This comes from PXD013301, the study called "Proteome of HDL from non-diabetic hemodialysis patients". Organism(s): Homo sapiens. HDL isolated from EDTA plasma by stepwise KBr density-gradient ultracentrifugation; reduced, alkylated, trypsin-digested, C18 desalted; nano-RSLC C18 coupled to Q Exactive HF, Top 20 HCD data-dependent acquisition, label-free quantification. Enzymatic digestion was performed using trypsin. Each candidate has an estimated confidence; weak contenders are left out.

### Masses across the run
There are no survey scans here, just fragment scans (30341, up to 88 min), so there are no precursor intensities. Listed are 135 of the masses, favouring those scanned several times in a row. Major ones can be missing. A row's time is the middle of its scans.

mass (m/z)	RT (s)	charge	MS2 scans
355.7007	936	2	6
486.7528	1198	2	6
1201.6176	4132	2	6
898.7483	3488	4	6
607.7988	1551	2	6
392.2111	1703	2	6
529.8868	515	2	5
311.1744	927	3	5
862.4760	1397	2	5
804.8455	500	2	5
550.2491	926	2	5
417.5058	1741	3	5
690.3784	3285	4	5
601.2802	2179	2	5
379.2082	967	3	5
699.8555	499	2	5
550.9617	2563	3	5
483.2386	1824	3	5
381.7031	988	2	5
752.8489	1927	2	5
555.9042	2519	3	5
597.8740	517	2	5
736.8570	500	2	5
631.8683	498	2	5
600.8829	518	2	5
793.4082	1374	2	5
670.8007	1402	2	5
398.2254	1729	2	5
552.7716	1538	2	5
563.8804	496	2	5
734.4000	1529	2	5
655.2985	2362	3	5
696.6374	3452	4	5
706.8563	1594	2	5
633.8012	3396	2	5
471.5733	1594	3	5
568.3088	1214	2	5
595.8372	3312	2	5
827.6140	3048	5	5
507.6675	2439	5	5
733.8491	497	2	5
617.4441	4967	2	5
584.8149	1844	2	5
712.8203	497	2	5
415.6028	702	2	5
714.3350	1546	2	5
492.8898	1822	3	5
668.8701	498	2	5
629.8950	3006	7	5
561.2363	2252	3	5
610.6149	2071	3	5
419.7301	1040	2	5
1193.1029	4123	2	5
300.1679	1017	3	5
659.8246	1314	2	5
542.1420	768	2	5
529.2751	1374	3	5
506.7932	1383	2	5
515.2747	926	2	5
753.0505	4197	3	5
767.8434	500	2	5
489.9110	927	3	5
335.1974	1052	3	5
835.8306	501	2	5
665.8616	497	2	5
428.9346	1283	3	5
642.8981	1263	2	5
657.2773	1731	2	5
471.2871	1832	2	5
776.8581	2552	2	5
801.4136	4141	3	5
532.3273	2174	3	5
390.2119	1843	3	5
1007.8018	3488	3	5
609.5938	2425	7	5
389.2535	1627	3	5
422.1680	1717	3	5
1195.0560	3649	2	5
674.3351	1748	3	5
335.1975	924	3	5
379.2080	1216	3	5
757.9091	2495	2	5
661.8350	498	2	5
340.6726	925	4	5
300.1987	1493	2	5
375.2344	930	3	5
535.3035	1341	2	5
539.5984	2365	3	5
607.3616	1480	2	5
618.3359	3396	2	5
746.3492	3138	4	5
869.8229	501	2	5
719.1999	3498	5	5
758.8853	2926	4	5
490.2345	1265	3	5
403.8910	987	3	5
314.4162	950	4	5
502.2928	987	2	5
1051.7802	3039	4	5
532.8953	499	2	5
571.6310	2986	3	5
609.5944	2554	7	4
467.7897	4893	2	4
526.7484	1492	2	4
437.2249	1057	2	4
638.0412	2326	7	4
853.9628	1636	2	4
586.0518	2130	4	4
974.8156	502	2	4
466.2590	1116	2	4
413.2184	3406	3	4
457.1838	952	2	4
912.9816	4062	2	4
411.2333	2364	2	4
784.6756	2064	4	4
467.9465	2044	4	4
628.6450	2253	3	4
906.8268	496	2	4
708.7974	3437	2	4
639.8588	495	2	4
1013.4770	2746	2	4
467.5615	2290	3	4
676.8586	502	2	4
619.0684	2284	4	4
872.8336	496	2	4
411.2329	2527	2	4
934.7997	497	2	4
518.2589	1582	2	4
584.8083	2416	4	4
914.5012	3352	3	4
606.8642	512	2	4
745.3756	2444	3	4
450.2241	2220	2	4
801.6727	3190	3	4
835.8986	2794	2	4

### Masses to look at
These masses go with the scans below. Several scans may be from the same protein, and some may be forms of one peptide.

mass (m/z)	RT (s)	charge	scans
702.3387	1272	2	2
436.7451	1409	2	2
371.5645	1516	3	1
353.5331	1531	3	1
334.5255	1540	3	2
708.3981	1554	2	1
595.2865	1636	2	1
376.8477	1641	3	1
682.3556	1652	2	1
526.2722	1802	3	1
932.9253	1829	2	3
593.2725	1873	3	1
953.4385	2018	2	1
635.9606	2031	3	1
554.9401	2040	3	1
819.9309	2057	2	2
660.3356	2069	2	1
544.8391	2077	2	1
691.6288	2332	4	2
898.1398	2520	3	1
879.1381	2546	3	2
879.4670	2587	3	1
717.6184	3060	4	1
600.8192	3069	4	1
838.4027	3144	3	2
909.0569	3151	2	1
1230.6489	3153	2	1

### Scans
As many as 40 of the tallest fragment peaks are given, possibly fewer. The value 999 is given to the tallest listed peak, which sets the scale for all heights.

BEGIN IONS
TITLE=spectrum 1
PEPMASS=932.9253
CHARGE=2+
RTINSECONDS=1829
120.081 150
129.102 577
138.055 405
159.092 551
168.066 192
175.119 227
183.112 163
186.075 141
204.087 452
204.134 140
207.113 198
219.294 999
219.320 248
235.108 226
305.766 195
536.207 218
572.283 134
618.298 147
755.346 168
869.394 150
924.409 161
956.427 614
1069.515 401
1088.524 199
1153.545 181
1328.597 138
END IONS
Sequences that fit:
  AYWDIM(ox)ISNHQNSNR [99%]
Protein: Serum amyloid A-4 protein (SAA4, P35542)
Peak annotations: 175.119 y1, 618.298 y5, 755.346 y6, 869.394 y7, 956.427 y8, 1069.515 y9, 235.108 b2, 536.207 b4, 207.113 a2, 924.409 p-NH3++, 159.092 imm. W

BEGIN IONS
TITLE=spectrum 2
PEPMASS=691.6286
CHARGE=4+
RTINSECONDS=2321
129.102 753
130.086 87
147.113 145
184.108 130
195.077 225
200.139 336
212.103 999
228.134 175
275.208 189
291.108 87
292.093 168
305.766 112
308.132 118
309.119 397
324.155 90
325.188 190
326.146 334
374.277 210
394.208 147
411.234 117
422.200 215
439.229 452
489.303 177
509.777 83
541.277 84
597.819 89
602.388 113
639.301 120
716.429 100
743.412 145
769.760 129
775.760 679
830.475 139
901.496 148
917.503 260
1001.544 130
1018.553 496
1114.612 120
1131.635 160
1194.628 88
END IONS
Sequences that fit:
  NPNLPPETVDSLKNILTSNNIDVKK [99%]
Protein: Apolipoprotein D (APOD, P05090)
Peak annotations: 147.113 y1, 275.208 y2, 374.277 y3, 489.303 y4, 602.388 y5, 716.429 y6, 830.475 y7, 917.503 y8, 1018.553 y9, 509.777 y9++, 1131.635 y10, 901.496 y16++, 1114.612 y20++, 743.412 y20+++, 775.760 y21+++, 212.103 b2, 326.146 b3, 439.229 b4, 129.102 y1-H2O, 130.086 y1-NH3, 195.077 b2-NH3, 308.132 b3-H2O, 309.119 b3-NH3, 422.200 b4-NH3, 184.108 a2, 411.234 a4, 200.139 int(NL-CO), 228.134 int(NL), 324.155 int(PPE), 325.188 int(PNL), 639.301 int(PPETVD)

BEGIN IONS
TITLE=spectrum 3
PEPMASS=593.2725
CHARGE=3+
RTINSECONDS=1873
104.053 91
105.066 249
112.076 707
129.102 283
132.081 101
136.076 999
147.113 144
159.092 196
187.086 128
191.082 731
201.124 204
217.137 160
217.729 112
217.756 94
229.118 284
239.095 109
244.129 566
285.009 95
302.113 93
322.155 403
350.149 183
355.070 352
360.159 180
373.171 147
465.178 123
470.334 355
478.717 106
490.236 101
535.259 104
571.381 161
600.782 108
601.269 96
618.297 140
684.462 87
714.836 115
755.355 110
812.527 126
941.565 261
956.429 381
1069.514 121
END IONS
Against scan 1, this peptide measures about 87.04 Da lighter. Recurring here: scan 1's y5, y6, y8 and y9.
Sequences that fit:
  YWDIMISNHQNSNR [99%]
Protein: Serum amyloid A-4 protein (SAA4, P35542)
Peak annotations: 490.236 y4, 618.297 y5, 755.355 y6, 956.429 y8, 478.717 y8++, 1069.514 y9, 535.259 y9++, 600.782 y10++, 714.836 y12++, 350.149 b2, 465.178 b3, 601.269 y5-NH3, 322.155 a2, 360.159 int(DIM), 104.053 imm. M, 136.076 imm. Y, 159.092 imm. W

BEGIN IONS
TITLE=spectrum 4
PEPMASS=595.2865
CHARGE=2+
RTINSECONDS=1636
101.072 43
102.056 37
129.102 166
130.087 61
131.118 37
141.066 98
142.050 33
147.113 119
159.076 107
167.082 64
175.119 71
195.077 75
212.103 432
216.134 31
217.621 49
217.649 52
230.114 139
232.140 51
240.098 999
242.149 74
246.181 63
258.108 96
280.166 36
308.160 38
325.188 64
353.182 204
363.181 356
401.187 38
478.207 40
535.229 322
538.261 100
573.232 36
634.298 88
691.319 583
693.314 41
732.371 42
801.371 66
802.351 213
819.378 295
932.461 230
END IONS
Sequences that fit:
  E(cam)ALQGVGDMGR [45%]
  (cam)-EALQGVGDMGR [15%]
Protein: Serum amyloid A-4 protein (SAA4, P35542), if the peptide is right
Peak annotations under the best match: 175.119 y1, 232.140 y2, 363.181 y3, 478.207 y4, 535.229 y5, 634.298 y6, 691.319 y7, 819.378 y8, 932.461 y9, 258.108 b2, 801.371 y8-H2O, 802.351 y8-NH3, 401.187 y8-H2O++, 240.098 b2-H2O, 353.182 b3-H2O, 538.261 b5-H2O, 159.076 a1, 230.114 a2, 242.149 int(LQ), 101.072 imm. Q

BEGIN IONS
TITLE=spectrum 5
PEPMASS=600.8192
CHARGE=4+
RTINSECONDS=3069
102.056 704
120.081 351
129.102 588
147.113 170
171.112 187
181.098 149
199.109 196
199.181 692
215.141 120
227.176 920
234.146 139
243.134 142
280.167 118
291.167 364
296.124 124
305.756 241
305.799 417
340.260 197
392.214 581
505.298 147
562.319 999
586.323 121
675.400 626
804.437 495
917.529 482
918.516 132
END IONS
Sequences that fit:
  ILLMDLNEEDPTVLELGITGSK [99%]
Protein: Serum paraoxonase/arylesterase 1 (PON1, P27169)
Peak annotations: 147.113 y1, 234.146 y2, 291.167 y3, 392.214 y4, 505.298 y5, 562.319 y6, 675.400 y7, 804.437 y8, 917.529 y9, 227.176 b2, 340.260 b3, 586.323 b5, 129.102 y1-H2O, 199.181 a2, 171.112 int(LG), 181.098 int(PT-H2O), 199.109 int(PT), 215.141 int(IT), 243.134 int(LE), 102.056 imm. E

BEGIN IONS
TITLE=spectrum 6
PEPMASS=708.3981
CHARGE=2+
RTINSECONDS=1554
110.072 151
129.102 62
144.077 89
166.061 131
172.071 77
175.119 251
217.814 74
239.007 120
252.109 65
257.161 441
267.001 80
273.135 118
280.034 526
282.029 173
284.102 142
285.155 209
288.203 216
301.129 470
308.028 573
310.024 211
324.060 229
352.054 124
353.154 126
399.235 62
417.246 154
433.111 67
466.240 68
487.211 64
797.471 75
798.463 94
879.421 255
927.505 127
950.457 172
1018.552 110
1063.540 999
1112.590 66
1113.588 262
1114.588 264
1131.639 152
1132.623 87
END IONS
Sequences that fit:
  (cam)-NILTSNNIDVKK [40%]
Protein: Apolipoprotein D (APOD, P05090), if the peptide is right
Peak annotations: 1018.552 y9, 1131.639 y10, 172.071 b1, 285.155 b2, 129.102 y1-H2O, 144.077 a1, 257.161 a2

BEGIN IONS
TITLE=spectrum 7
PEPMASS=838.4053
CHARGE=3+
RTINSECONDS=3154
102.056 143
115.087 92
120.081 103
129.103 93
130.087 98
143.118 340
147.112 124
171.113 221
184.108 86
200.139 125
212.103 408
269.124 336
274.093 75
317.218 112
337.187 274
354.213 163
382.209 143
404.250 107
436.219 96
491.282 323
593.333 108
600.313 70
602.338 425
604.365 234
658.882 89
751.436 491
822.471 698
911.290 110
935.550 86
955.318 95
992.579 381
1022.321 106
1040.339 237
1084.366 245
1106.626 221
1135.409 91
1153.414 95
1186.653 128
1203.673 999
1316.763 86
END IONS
Sequences that fit:
  GIETGSEDLEILPNGLAFISSGLK with an iron(III) ion in place of three protons (+52.911 Da) (unlocalised) [90%]
Protein: Serum paraoxonase/arylesterase 1 (PON1, P27169)
Peak annotations: 147.112 y1, 317.218 y3, 404.250 y4, 491.282 y5, 604.365 y6, 751.436 y7, 822.471 y8, 935.550 y9, 992.579 y10, 1106.626 y11, 1203.673 y12, 602.338 y12++, 1316.763 y13, 658.882 y13++, 171.113 b2, 955.318 b9, 1084.366 b10, 129.103 y1-H2O, 130.087 y1-NH3, 1186.653 y12-NH3, 593.333 y12-H2O++, 143.118 a2, 184.108 int(PN-CO), 212.103 int(PN), 269.124 int(PNG), 382.209 int(LPNG), 600.313 int(PNGLAF), 102.056 imm. E, 120.081 imm. F

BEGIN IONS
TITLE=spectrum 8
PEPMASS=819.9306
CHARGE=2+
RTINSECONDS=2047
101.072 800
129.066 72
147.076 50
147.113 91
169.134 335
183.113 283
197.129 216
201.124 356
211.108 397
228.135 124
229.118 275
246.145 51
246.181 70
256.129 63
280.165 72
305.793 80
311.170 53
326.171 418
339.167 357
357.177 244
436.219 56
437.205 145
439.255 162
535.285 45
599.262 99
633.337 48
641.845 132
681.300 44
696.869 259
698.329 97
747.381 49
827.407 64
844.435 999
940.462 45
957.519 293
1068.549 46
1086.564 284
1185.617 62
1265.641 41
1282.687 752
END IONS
Sequences that fit:
  EVQPVELPNC(cam)NLVK [99%]
Protein: Serum paraoxonase/arylesterase 1 (PON1, P27169)
Peak annotations: 147.113 y1, 246.181 y2, 633.337 y5, 747.381 y6, 844.435 y7, 957.519 y8, 1086.564 y9, 1282.687 y11, 641.845 y11++, 229.118 b2, 357.177 b3, 827.407 y7-NH3, 1068.549 y9-H2O, 696.869 y12-H2O++, 211.108 b2-H2O, 339.167 b3-H2O, 436.219 b4-H2O, 437.205 b4-NH3, 535.285 b5-H2O, 201.124 a2, 169.134 int(PV-CO), 197.129 int(PV), 228.135 int(VQ), 326.171 int(PVE), 439.255 int(PVEL), 599.262 int(PNC(cam)NL), 698.329 int(PNC(cam)NLV), 101.072 imm. Q

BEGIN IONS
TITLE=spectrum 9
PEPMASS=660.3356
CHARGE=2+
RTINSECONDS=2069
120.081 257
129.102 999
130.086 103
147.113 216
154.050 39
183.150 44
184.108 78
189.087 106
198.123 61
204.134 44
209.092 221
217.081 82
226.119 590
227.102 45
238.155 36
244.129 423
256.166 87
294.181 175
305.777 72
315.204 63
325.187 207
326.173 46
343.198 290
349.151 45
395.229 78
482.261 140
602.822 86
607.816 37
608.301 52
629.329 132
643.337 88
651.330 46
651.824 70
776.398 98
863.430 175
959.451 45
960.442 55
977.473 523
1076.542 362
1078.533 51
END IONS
Sequences that fit:
  DKVNSFFSTFK [99%]
Protein: Apolipoprotein A-IV (APOA4, P06727)
Peak annotations: 147.113 y1, 294.181 y2, 395.229 y3, 482.261 y4, 629.329 y5, 776.398 y6, 863.430 y7, 977.473 y8, 1076.542 y9, 602.822 y10++, 244.129 b2, 343.198 b3, 129.102 y1-H2O, 130.086 y1-NH3, 960.442 y8-NH3, 226.119 b2-H2O, 227.102 b2-NH3, 325.187 b3-H2O, 326.173 b3-NH3, 315.204 a3, 651.330 p-H2O++, 651.824 p-NH3++, 189.087 int(ST), 349.151 int(NSF), 120.081 imm. F

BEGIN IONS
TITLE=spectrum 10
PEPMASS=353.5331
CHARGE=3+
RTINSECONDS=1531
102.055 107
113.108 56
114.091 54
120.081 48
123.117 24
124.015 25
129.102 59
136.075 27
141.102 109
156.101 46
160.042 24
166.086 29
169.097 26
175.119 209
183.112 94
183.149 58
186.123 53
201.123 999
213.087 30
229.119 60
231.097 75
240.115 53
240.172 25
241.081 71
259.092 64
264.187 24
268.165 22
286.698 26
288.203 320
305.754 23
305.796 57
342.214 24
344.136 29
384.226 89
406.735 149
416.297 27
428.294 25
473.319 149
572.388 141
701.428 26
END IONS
Sequences that fit:
  EVEDLK(cam)LR [60%]
  EVED(cam)LKLR [5%]
Protein: Tax1-binding protein 1 (TAX1BP1, Q86VP1), if the peptide is right
Peak annotations under the best match: 175.119 y1, 288.203 y2, 473.319 y3, 701.428 y5, 229.119 b2, 342.214 y5-H2O++, 406.735 y6-H2O++, 102.055 a1, 201.123 a2

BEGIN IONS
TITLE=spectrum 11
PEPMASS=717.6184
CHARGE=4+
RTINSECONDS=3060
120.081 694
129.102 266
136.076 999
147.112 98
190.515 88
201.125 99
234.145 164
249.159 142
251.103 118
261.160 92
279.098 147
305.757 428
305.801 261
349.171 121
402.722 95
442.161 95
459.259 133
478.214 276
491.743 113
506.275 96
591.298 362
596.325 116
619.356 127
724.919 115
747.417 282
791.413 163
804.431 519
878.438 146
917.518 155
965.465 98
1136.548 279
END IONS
Sequences that fit:
  SRVYLQGLIDC(cam)YLFGNSSTVLEDSK via the M+3 peak [90%]
Protein: Serum amyloid A-4 protein (SAA4, P35542)
Peak annotations: 147.112 y1, 234.145 y2, 349.171 y3, 478.214 y4, 591.298 y5, 791.413 y7, 878.438 y8, 965.465 y9, 1136.548 y11, 506.275 b4, 619.356 b5, 747.417 b6, 804.431 b7, 402.722 b7++, 917.518 b8, 459.259 b8++, 129.102 y1-H2O, 201.125 int(TV), 261.160 int(LF), 120.081 imm. F, 136.076 imm. Y

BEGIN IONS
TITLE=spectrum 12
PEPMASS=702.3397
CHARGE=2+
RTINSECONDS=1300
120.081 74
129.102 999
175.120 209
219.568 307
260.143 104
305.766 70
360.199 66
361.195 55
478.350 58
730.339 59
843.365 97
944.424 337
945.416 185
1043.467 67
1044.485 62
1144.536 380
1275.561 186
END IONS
Sequences that fit:
  KMTVTDQVN(-nh3)C(cam)PK [30%]
  KMTVTDQ(-nh3)VNC(cam)PK [10%]
Protein: Apolipoprotein D (APOD, P05090), if the peptide is right
Peak annotations under the best match: 843.365 y7, 944.424 y8, 1043.467 y9, 1144.536 y10, 1275.561 y11, 260.143 b2, 361.195 b3, 129.102 y1-H2O

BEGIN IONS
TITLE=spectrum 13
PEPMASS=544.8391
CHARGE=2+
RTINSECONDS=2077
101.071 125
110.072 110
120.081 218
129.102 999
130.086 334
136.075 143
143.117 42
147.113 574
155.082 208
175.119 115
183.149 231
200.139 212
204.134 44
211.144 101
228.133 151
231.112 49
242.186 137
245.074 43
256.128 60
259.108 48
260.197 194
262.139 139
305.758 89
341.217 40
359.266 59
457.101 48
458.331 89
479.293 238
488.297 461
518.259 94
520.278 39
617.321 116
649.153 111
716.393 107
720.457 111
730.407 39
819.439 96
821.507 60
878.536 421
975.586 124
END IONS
Sequences that fit:
  LPGTYVVVLK [99%]
Protein: Proprotein convertase subtilisin/kexin type 9 (PCSK9, Q8NBP7)
Peak annotations: 147.113 y1, 260.197 y2, 359.266 y3, 458.331 y4, 720.457 y6, 821.507 y7, 878.536 y8, 975.586 y9, 488.297 y9++, 211.144 b2, 730.407 b7, 129.102 y1-H2O, 130.086 y1-NH3, 242.186 y2-H2O, 479.293 y9-H2O++, 183.149 a2, 155.082 int(PG), 256.128 int(PGT), 518.259 int(PGTYV), 136.075 imm. Y

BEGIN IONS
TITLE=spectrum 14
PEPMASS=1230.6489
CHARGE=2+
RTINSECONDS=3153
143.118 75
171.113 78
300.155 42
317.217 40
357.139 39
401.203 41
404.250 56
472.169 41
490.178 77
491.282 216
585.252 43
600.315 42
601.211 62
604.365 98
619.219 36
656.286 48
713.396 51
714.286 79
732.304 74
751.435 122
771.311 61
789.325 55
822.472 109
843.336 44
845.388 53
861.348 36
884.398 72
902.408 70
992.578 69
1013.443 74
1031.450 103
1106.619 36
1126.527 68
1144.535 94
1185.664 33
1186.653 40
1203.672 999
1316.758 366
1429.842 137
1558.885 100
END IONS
Compared with scan 7, the neutral mass is about 52.91 Da lighter. The peaks in common include that scan's y5, y6, y7, y8, y10, y11, y12 and y13. Moved by the same mass: scan 7's b9 to 902.408, b10 to 1031.450.
Sequences that fit:
  GIETGSEDLEILPNGLAFISSGLK [99%]
Protein: Serum paraoxonase/arylesterase 1 (PON1, P27169)
Peak annotations: 317.217 y3, 404.250 y4, 491.282 y5, 604.365 y6, 751.435 y7, 822.472 y8, 992.578 y10, 1106.619 y11, 1203.672 y12, 1316.758 y13, 1429.842 y14, 1558.885 y15, 171.113 b2, 300.155 b3, 401.203 b4, 789.325 b8, 902.408 b9, 1031.450 b10, 1144.535 b11, 1185.664 y12-H2O, 1186.653 y12-NH3, 656.286 b7-H2O, 771.311 b8-H2O, 884.398 b9-H2O, 1013.443 b10-H2O, 1126.527 b11-H2O, 143.118 a2, 600.315 int(PNGLAF)

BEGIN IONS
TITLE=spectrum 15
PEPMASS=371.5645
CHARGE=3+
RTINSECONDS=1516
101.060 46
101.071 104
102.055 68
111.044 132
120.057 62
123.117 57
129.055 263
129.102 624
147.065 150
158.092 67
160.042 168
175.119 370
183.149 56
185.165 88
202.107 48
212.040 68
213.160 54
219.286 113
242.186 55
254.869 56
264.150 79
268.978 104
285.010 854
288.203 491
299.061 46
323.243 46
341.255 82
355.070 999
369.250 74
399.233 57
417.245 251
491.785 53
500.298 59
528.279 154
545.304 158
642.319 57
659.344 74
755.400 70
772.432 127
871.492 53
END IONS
Sequences that fit:
  IKVLNQELR [99%]
Protein: Apolipoprotein D (APOD, P05090)
Peak annotations: 175.119 y1, 288.203 y2, 417.245 y3, 545.304 y4, 659.344 y5, 772.432 y6, 871.492 y7, 500.298 y8++, 242.186 b2, 341.255 b3, 158.092 y1-NH3, 399.233 y3-H2O, 528.279 y4-NH3, 264.150 y4-H2O++, 642.319 y5-NH3, 755.400 y6-NH3, 491.785 y8-NH3++, 323.243 b3-H2O, 101.071 imm. Q, 102.055 imm. E

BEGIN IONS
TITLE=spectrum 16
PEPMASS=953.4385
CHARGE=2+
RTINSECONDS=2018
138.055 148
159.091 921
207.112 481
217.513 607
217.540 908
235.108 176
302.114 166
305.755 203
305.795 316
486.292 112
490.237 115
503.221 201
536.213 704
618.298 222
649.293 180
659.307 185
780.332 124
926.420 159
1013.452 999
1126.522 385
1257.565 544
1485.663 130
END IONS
Compared with scan 1, this peptide measures about 41.03 Da heavier. Shared peaks include scan 1's b2, b4 and y5.
Sequences that fit:
  AYWDIMISNH(cam)QNSNR [75%]
Protein: Serum amyloid A-4 protein (SAA4, P35542), if the peptide is right
Peak annotations: 490.237 y4, 618.298 y5, 926.420 y7, 1013.452 y8, 1126.522 y9, 1257.565 y10, 1485.663 y12, 235.108 b2, 536.213 b4, 649.293 b5, 780.332 b6, 207.112 a2, 302.114 int(WD), 159.091 imm. W

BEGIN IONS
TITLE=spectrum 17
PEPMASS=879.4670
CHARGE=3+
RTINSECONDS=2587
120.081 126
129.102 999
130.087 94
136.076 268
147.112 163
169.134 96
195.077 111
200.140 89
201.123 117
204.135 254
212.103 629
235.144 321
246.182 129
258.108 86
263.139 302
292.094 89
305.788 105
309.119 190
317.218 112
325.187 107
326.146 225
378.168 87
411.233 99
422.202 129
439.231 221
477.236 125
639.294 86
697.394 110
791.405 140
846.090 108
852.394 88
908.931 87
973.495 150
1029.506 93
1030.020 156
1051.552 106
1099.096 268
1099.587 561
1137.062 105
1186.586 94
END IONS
Sequences that fit:
  NPNLPPETVDSLKN(deam)ILTSNNIDVK [20%]
  NPNLPPETVDSLKNILTSN(deam)NIDVK [15%]
  NPNLPPETVDSLKNILTSNN(deam)IDVK [15%]
Protein: Apolipoprotein D (APOD, P05090), if the peptide is right
Peak annotations under the best match: 147.112 y1, 246.182 y2, 1099.587 y20++, 212.103 b2, 326.146 b3, 439.231 b4, 129.102 y1-H2O, 130.087 y1-NH3, 195.077 b2-NH3, 309.119 b3-NH3, 422.202 b4-NH3, 411.233 a4, 325.187 int(PNL)

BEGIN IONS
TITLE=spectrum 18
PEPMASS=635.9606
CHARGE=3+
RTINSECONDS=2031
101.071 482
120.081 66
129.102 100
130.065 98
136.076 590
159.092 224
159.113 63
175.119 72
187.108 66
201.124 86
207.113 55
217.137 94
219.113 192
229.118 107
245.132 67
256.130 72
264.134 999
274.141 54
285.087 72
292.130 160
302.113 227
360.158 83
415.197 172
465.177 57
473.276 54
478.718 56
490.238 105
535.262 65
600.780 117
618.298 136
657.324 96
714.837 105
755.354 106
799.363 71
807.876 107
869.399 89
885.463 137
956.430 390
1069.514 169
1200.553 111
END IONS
Relative to scan 1, this peptide measures about 41.02 Da heavier. Recurring here: that scan's y1, y5, y6, y7, y8 and y9.
Sequences that fit:
  (cam)-AYWDIMISNHQNSNR [60%]
Protein: Serum amyloid A-4 protein (SAA4, P35542), if the peptide is right
Peak annotations: 175.119 y1, 490.238 y4, 618.298 y5, 755.354 y6, 869.399 y7, 956.430 y8, 478.718 y8++, 1069.514 y9, 535.262 y9++, 1200.553 y10, 600.780 y10++, 657.324 y11++, 714.837 y12++, 807.876 y13++, 292.130 b2, 799.363 y13-NH3++, 101.071 a1, 264.134 a2, 201.124 int(IS), 217.137 int(IM-CO), 229.118 int(DI), 245.132 int(IM), 302.113 int(WD), 360.158 int(DIM), 415.197 int(WDI), 465.177 int(YWD), 136.076 imm. Y, 159.092 imm. W

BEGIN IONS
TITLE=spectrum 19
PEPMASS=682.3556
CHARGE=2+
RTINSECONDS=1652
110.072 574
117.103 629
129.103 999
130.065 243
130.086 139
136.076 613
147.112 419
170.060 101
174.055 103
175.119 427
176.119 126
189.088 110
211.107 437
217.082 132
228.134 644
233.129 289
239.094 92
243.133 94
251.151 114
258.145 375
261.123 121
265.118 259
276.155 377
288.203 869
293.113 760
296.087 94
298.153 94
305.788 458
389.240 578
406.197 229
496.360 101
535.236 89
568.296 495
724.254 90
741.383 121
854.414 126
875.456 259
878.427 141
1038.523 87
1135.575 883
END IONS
Sequences that fit: no reliable match

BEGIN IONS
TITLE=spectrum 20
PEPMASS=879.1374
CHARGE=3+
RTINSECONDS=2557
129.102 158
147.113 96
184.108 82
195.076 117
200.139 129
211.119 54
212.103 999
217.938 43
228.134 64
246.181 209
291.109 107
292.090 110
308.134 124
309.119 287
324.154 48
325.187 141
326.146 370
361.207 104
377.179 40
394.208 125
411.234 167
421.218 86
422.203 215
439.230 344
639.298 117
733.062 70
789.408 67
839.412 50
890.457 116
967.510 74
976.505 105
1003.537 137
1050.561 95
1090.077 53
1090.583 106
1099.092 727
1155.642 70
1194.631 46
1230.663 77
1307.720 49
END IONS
Compared with scan 2, this peptide measures about 128.09 Da lighter. Shared peaks include scan 2's b2, b3, b4 and y1. Shifted by that mass: that scan's y3 to 246.181 (y2 here), y4 to 361.207 (y3 here), y8 to 789.408 (y7 here), y9 to 890.457 (y8 here), y10 to 1003.537 (y9 here).
Sequences that fit:
  NPNLPPETVDSLKNILTSNNIDVK [99%]
Protein: Apolipoprotein D (APOD, P05090)
Peak annotations: 147.113 y1, 246.181 y2, 361.207 y3, 789.408 y7, 890.457 y8, 1003.537 y9, 1230.663 y11, 1050.561 y19++, 1099.092 y20++, 212.103 b2, 326.146 b3, 439.230 b4, 967.510 b18++, 129.102 y1-H2O, 1090.077 y20-H2O++, 1090.583 y20-NH3++, 195.076 b2-NH3, 308.134 b3-H2O, 309.119 b3-NH3, 421.218 b4-H2O, 422.203 b4-NH3, 184.108 a2, 411.234 a4, 200.139 int(NL-CO), 228.134 int(NL), 324.154 int(PPE), 325.187 int(PNL), 639.298 int(PPETVD)

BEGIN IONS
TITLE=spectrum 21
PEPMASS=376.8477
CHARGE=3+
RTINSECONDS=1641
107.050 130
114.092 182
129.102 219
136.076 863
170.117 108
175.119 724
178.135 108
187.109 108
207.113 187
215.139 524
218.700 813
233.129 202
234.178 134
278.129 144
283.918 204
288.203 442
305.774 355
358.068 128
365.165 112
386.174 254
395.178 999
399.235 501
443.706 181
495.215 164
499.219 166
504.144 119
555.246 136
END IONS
Sequences that fit:
  LEPYADQLR with an aluminium ion in place of three protons (+23.958 Da) (unlocalised) [90%]
Protein: Apolipoprotein A-IV (APOA4, P06727)
Peak annotations: 175.119 y1, 288.203 y2, 555.246 y4, 278.129 y4++, 395.178 y6++, 443.706 y7++, 399.235 y3-NH3, 386.174 y6-H2O++, 499.219 y8-H2O++, 215.139 a2, 136.076 imm. Y

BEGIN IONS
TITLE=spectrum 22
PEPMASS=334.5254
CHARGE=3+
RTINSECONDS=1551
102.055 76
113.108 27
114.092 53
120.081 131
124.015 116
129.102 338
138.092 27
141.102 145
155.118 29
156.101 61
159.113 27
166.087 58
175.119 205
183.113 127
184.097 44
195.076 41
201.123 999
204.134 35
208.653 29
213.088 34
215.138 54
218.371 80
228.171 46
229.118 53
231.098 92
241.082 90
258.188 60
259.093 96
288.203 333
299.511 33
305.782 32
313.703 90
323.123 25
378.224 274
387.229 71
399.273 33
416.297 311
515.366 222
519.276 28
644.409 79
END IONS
Sequences that fit:
  EVEDLKLR [98%]
Protein: Tax1-binding protein 1 (TAX1BP1, Q86VP1)
Peak annotations: 175.119 y1, 288.203 y2, 416.297 y3, 208.653 y3++, 644.409 y5, 387.229 y6++, 229.118 b2, 399.273 y3-NH3, 313.703 y5-H2O++, 378.224 y6-H2O++, 102.055 a1, 201.123 a2

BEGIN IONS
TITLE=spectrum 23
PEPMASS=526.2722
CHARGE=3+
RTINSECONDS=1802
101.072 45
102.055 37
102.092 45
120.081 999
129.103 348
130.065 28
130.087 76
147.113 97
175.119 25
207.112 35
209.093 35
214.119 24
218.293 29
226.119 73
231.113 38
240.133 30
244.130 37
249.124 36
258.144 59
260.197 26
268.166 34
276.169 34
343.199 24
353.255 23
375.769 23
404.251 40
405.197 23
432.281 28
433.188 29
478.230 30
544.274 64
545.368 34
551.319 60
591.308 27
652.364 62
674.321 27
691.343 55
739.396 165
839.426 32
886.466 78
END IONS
Compared with scan 9, this peptide measures about 257.14 Da heavier. The peaks in common include scan 9's b2, b3 and y1. Shifted by that mass: that scan's y2 to 551.319 (y4 here), y3 to 652.364 (y5 here), y4 to 739.396 (y6 here), y5 to 886.466 (y7 here).
Sequences that fit:
  DKVNSFFSTFKEK [99%]
Protein: Apolipoprotein A-IV (APOA4, P06727)
Peak annotations: 147.113 y1, 404.251 y3, 551.319 y4, 652.364 y5, 739.396 y6, 886.466 y7, 244.130 b2, 343.199 b3, 544.274 b5, 691.343 b6, 129.103 y1-H2O, 130.087 y1-NH3, 258.144 y2-H2O, 226.119 b2-H2O, 674.321 b6-NH3, 214.119 int(VN), 231.113 int(TF-H2O), 249.124 int(TF), 276.169 int(FK), 102.055 imm. E, 120.081 imm. F

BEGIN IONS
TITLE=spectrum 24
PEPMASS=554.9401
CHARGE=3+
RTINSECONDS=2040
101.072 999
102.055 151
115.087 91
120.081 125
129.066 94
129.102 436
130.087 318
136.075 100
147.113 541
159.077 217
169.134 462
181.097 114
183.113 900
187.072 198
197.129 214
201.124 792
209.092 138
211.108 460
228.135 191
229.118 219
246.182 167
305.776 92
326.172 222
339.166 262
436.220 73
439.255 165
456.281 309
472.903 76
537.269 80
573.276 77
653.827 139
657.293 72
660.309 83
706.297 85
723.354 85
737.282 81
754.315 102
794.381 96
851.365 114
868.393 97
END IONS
Sequences that fit:
  EVQPVELPNC(cam)NLVK plus an aluminium ion in place of three protons (+23.958 Da), site not determined [40%]
Protein: Serum paraoxonase/arylesterase 1 (PON1, P27169), if the peptide is right
Peak annotations: 147.113 y1, 246.182 y2, 653.827 y11++, 229.118 b2, 706.297 b6, 129.102 y1-H2O, 130.087 y1-NH3, 456.281 y4-NH3, 211.108 b2-H2O, 339.166 b3-H2O, 436.220 b4-H2O, 102.055 a1, 201.124 a2, 101.072 imm. Q

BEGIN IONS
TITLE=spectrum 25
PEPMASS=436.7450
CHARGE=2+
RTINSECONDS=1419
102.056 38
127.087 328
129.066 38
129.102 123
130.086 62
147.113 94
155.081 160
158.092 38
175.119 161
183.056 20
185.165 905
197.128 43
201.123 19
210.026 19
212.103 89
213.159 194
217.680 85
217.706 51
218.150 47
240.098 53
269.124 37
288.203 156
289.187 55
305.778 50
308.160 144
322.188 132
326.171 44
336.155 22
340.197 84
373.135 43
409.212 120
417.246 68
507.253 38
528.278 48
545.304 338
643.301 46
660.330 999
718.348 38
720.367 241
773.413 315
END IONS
Compared with scan 15, the neutral mass is about 240.20 Da lighter. The peaks in common include that scan's y1, y2, y3 and y4.
Sequences that fit:
  VLN(deam)QELR [99%]
Protein: Apolipoprotein D (APOD, P05090)
Peak annotations: 175.119 y1, 288.203 y2, 417.246 y3, 545.304 y4, 660.330 y5, 773.413 y6, 213.159 b2, 158.092 y1-NH3, 528.278 y4-NH3, 643.301 y5-NH3, 185.165 a2, 373.135 int(N(deam)QE), 102.056 imm. E

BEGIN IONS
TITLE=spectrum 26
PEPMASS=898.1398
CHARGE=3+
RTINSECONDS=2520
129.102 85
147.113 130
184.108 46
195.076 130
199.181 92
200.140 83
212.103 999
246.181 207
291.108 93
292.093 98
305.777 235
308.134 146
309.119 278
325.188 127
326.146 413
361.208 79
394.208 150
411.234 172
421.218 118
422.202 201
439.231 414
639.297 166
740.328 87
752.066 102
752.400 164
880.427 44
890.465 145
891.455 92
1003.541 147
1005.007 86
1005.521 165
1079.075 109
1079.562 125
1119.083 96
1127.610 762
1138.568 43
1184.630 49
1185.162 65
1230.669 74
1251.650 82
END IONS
Sequences that fit:
  NPNLPPETVDSLK(cam)NILTSNNIDVK [15%]
  NPNLPPE(cam)TVDSLKNILTSNNIDVK [10%]
  NPNLPPETVD(cam)SLKNILTSNNIDVK [10%]
Protein: Apolipoprotein D (APOD, P05090), if the peptide is right
Peak annotations under the best match: 147.113 y1, 246.181 y2, 361.208 y3, 890.465 y8, 1003.541 y9, 1230.669 y11, 1079.075 y19++, 1127.610 y20++, 212.103 b2, 326.146 b3, 439.231 b4, 129.102 y1-H2O, 1119.083 y20-NH3++, 195.076 b2-NH3, 308.134 b3-H2O, 309.119 b3-NH3, 421.218 b4-H2O, 422.202 b4-NH3, 184.108 a2, 411.234 a4, 325.188 int(PNL), 639.297 int(PPETVD)

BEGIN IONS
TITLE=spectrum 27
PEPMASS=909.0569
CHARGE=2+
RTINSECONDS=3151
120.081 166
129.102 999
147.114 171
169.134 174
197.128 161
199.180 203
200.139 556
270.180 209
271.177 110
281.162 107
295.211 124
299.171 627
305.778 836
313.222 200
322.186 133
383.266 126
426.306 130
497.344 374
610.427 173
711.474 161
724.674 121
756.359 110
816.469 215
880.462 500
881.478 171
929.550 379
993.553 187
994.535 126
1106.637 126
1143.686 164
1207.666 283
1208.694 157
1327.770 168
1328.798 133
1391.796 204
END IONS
Sequences that fit:
  AKLIALTLLGM(ox)GLALFR [99%]
Protein: Serum paraoxonase/arylesterase 1 (PON1, P27169)
Peak annotations: 322.186 y2, 880.462 y8, 993.553 y9, 1106.637 y10, 1391.796 y13, 200.139 b2, 313.222 b3, 426.306 b4, 497.344 b5, 610.427 b6, 711.474 b7, 816.469 y8-CH4SO, 929.550 y9-CH4SO, 1143.686 y11-CH4SO, 295.211 b3-H2O, 120.081 imm. F

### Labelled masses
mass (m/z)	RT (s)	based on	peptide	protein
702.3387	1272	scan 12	KMTVTDQVN(-nh3)C(cam)PK (only a guess)	APOD, if the peptide is right
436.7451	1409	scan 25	VLN(deam)QELR	APOD
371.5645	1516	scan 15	IKVLNQELR	APOD
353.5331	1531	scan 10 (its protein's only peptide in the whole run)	EVEDLK(cam)LR (uncertain)	TAX1BP1, if the peptide is right (rests on one peptide)
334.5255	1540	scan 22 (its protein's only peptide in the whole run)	EVEDLKLR	TAX1BP1 (rests on one peptide)
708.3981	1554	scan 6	(cam)-NILTSNNIDVKK (only a guess)	APOD, if the peptide is right
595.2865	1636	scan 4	E(cam)ALQGVGDMGR (only a guess)	SAA4, if the peptide is right
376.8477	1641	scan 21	LEPYADQLR, carrying an aluminium ion in place of three protons (+23.958 Da) at an undetermined site	APOA4
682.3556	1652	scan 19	unlabelled	-
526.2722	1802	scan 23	DKVNSFFSTFKEK	APOA4
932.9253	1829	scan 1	AYWDIM(ox)ISNHQNSNR	SAA4
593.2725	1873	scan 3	YWDIMISNHQNSNR	SAA4
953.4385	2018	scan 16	AYWDIMISNH(cam)QNSNR (uncertain)	SAA4, if the peptide is right
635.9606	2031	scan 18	(cam)-AYWDIMISNHQNSNR (uncertain)	SAA4, if the peptide is right
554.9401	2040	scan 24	EVQPVELPNC(cam)NLVK plus an aluminium ion in place of three protons (+23.958 Da), site not determined (only a guess)	PON1, if the peptide is right
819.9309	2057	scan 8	EVQPVELPNC(cam)NLVK	PON1
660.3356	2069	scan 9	DKVNSFFSTFK	APOA4
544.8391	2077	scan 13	LPGTYVVVLK	PCSK9
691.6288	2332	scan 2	NPNLPPETVDSLKNILTSNNIDVKK	APOD
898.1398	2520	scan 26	NPNLPPETVDSLK(cam)NILTSNNIDVK (only a guess)	APOD, if the peptide is right
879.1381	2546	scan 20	NPNLPPETVDSLKNILTSNNIDVK	APOD
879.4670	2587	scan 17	NPNLPPETVDSLKN(deam)ILTSNNIDVK (only a guess)	APOD, if the peptide is right
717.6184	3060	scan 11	SRVYLQGLIDC(cam)YLFGNSSTVLEDSK via the M+3 peak	SAA4
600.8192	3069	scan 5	ILLMDLNEEDPTVLELGITGSK	PON1
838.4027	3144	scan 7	GIETGSEDLEILPNGLAFISSGLK with an iron(III) ion in place of three protons (+52.911 Da); the site is not settled	PON1
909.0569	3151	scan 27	AKLIALTLLGM(ox)GLALFR	PON1
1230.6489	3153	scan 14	GIETGSEDLEILPNGLAFISSGLK	PON1

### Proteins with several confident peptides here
- Scans 1, 3 and 11: 3 peptides of Serum amyloid A-4 protein (SAA4, P35542). These scans cover residues 38-52 and 79-103 of its 130 residues. Scans 4, 16 and 18 may belong here too.
- Scans 2, 15, 20 and 25: 4 peptides of Apolipoprotein D (APOD, P05090). These scans cover residues 74-82 and 152-176 of its 189 residues. Scans 6, 12, 17 and 26 may belong here too.
- Scans 5, 7, 8, 14 and 27: 4 peptides of Serum paraoxonase/arylesterase 1 (PON1, P27169). These scans cover residues 2-18, 33-70 and 85-106 of its 355 residues. Scan 24 may belong here too.
- Scans 9, 21 and 23: 3 peptides of Apolipoprotein A-IV (APOA4, P06727). These scans cover residues 135-143 and 349-361 of its 396 residues.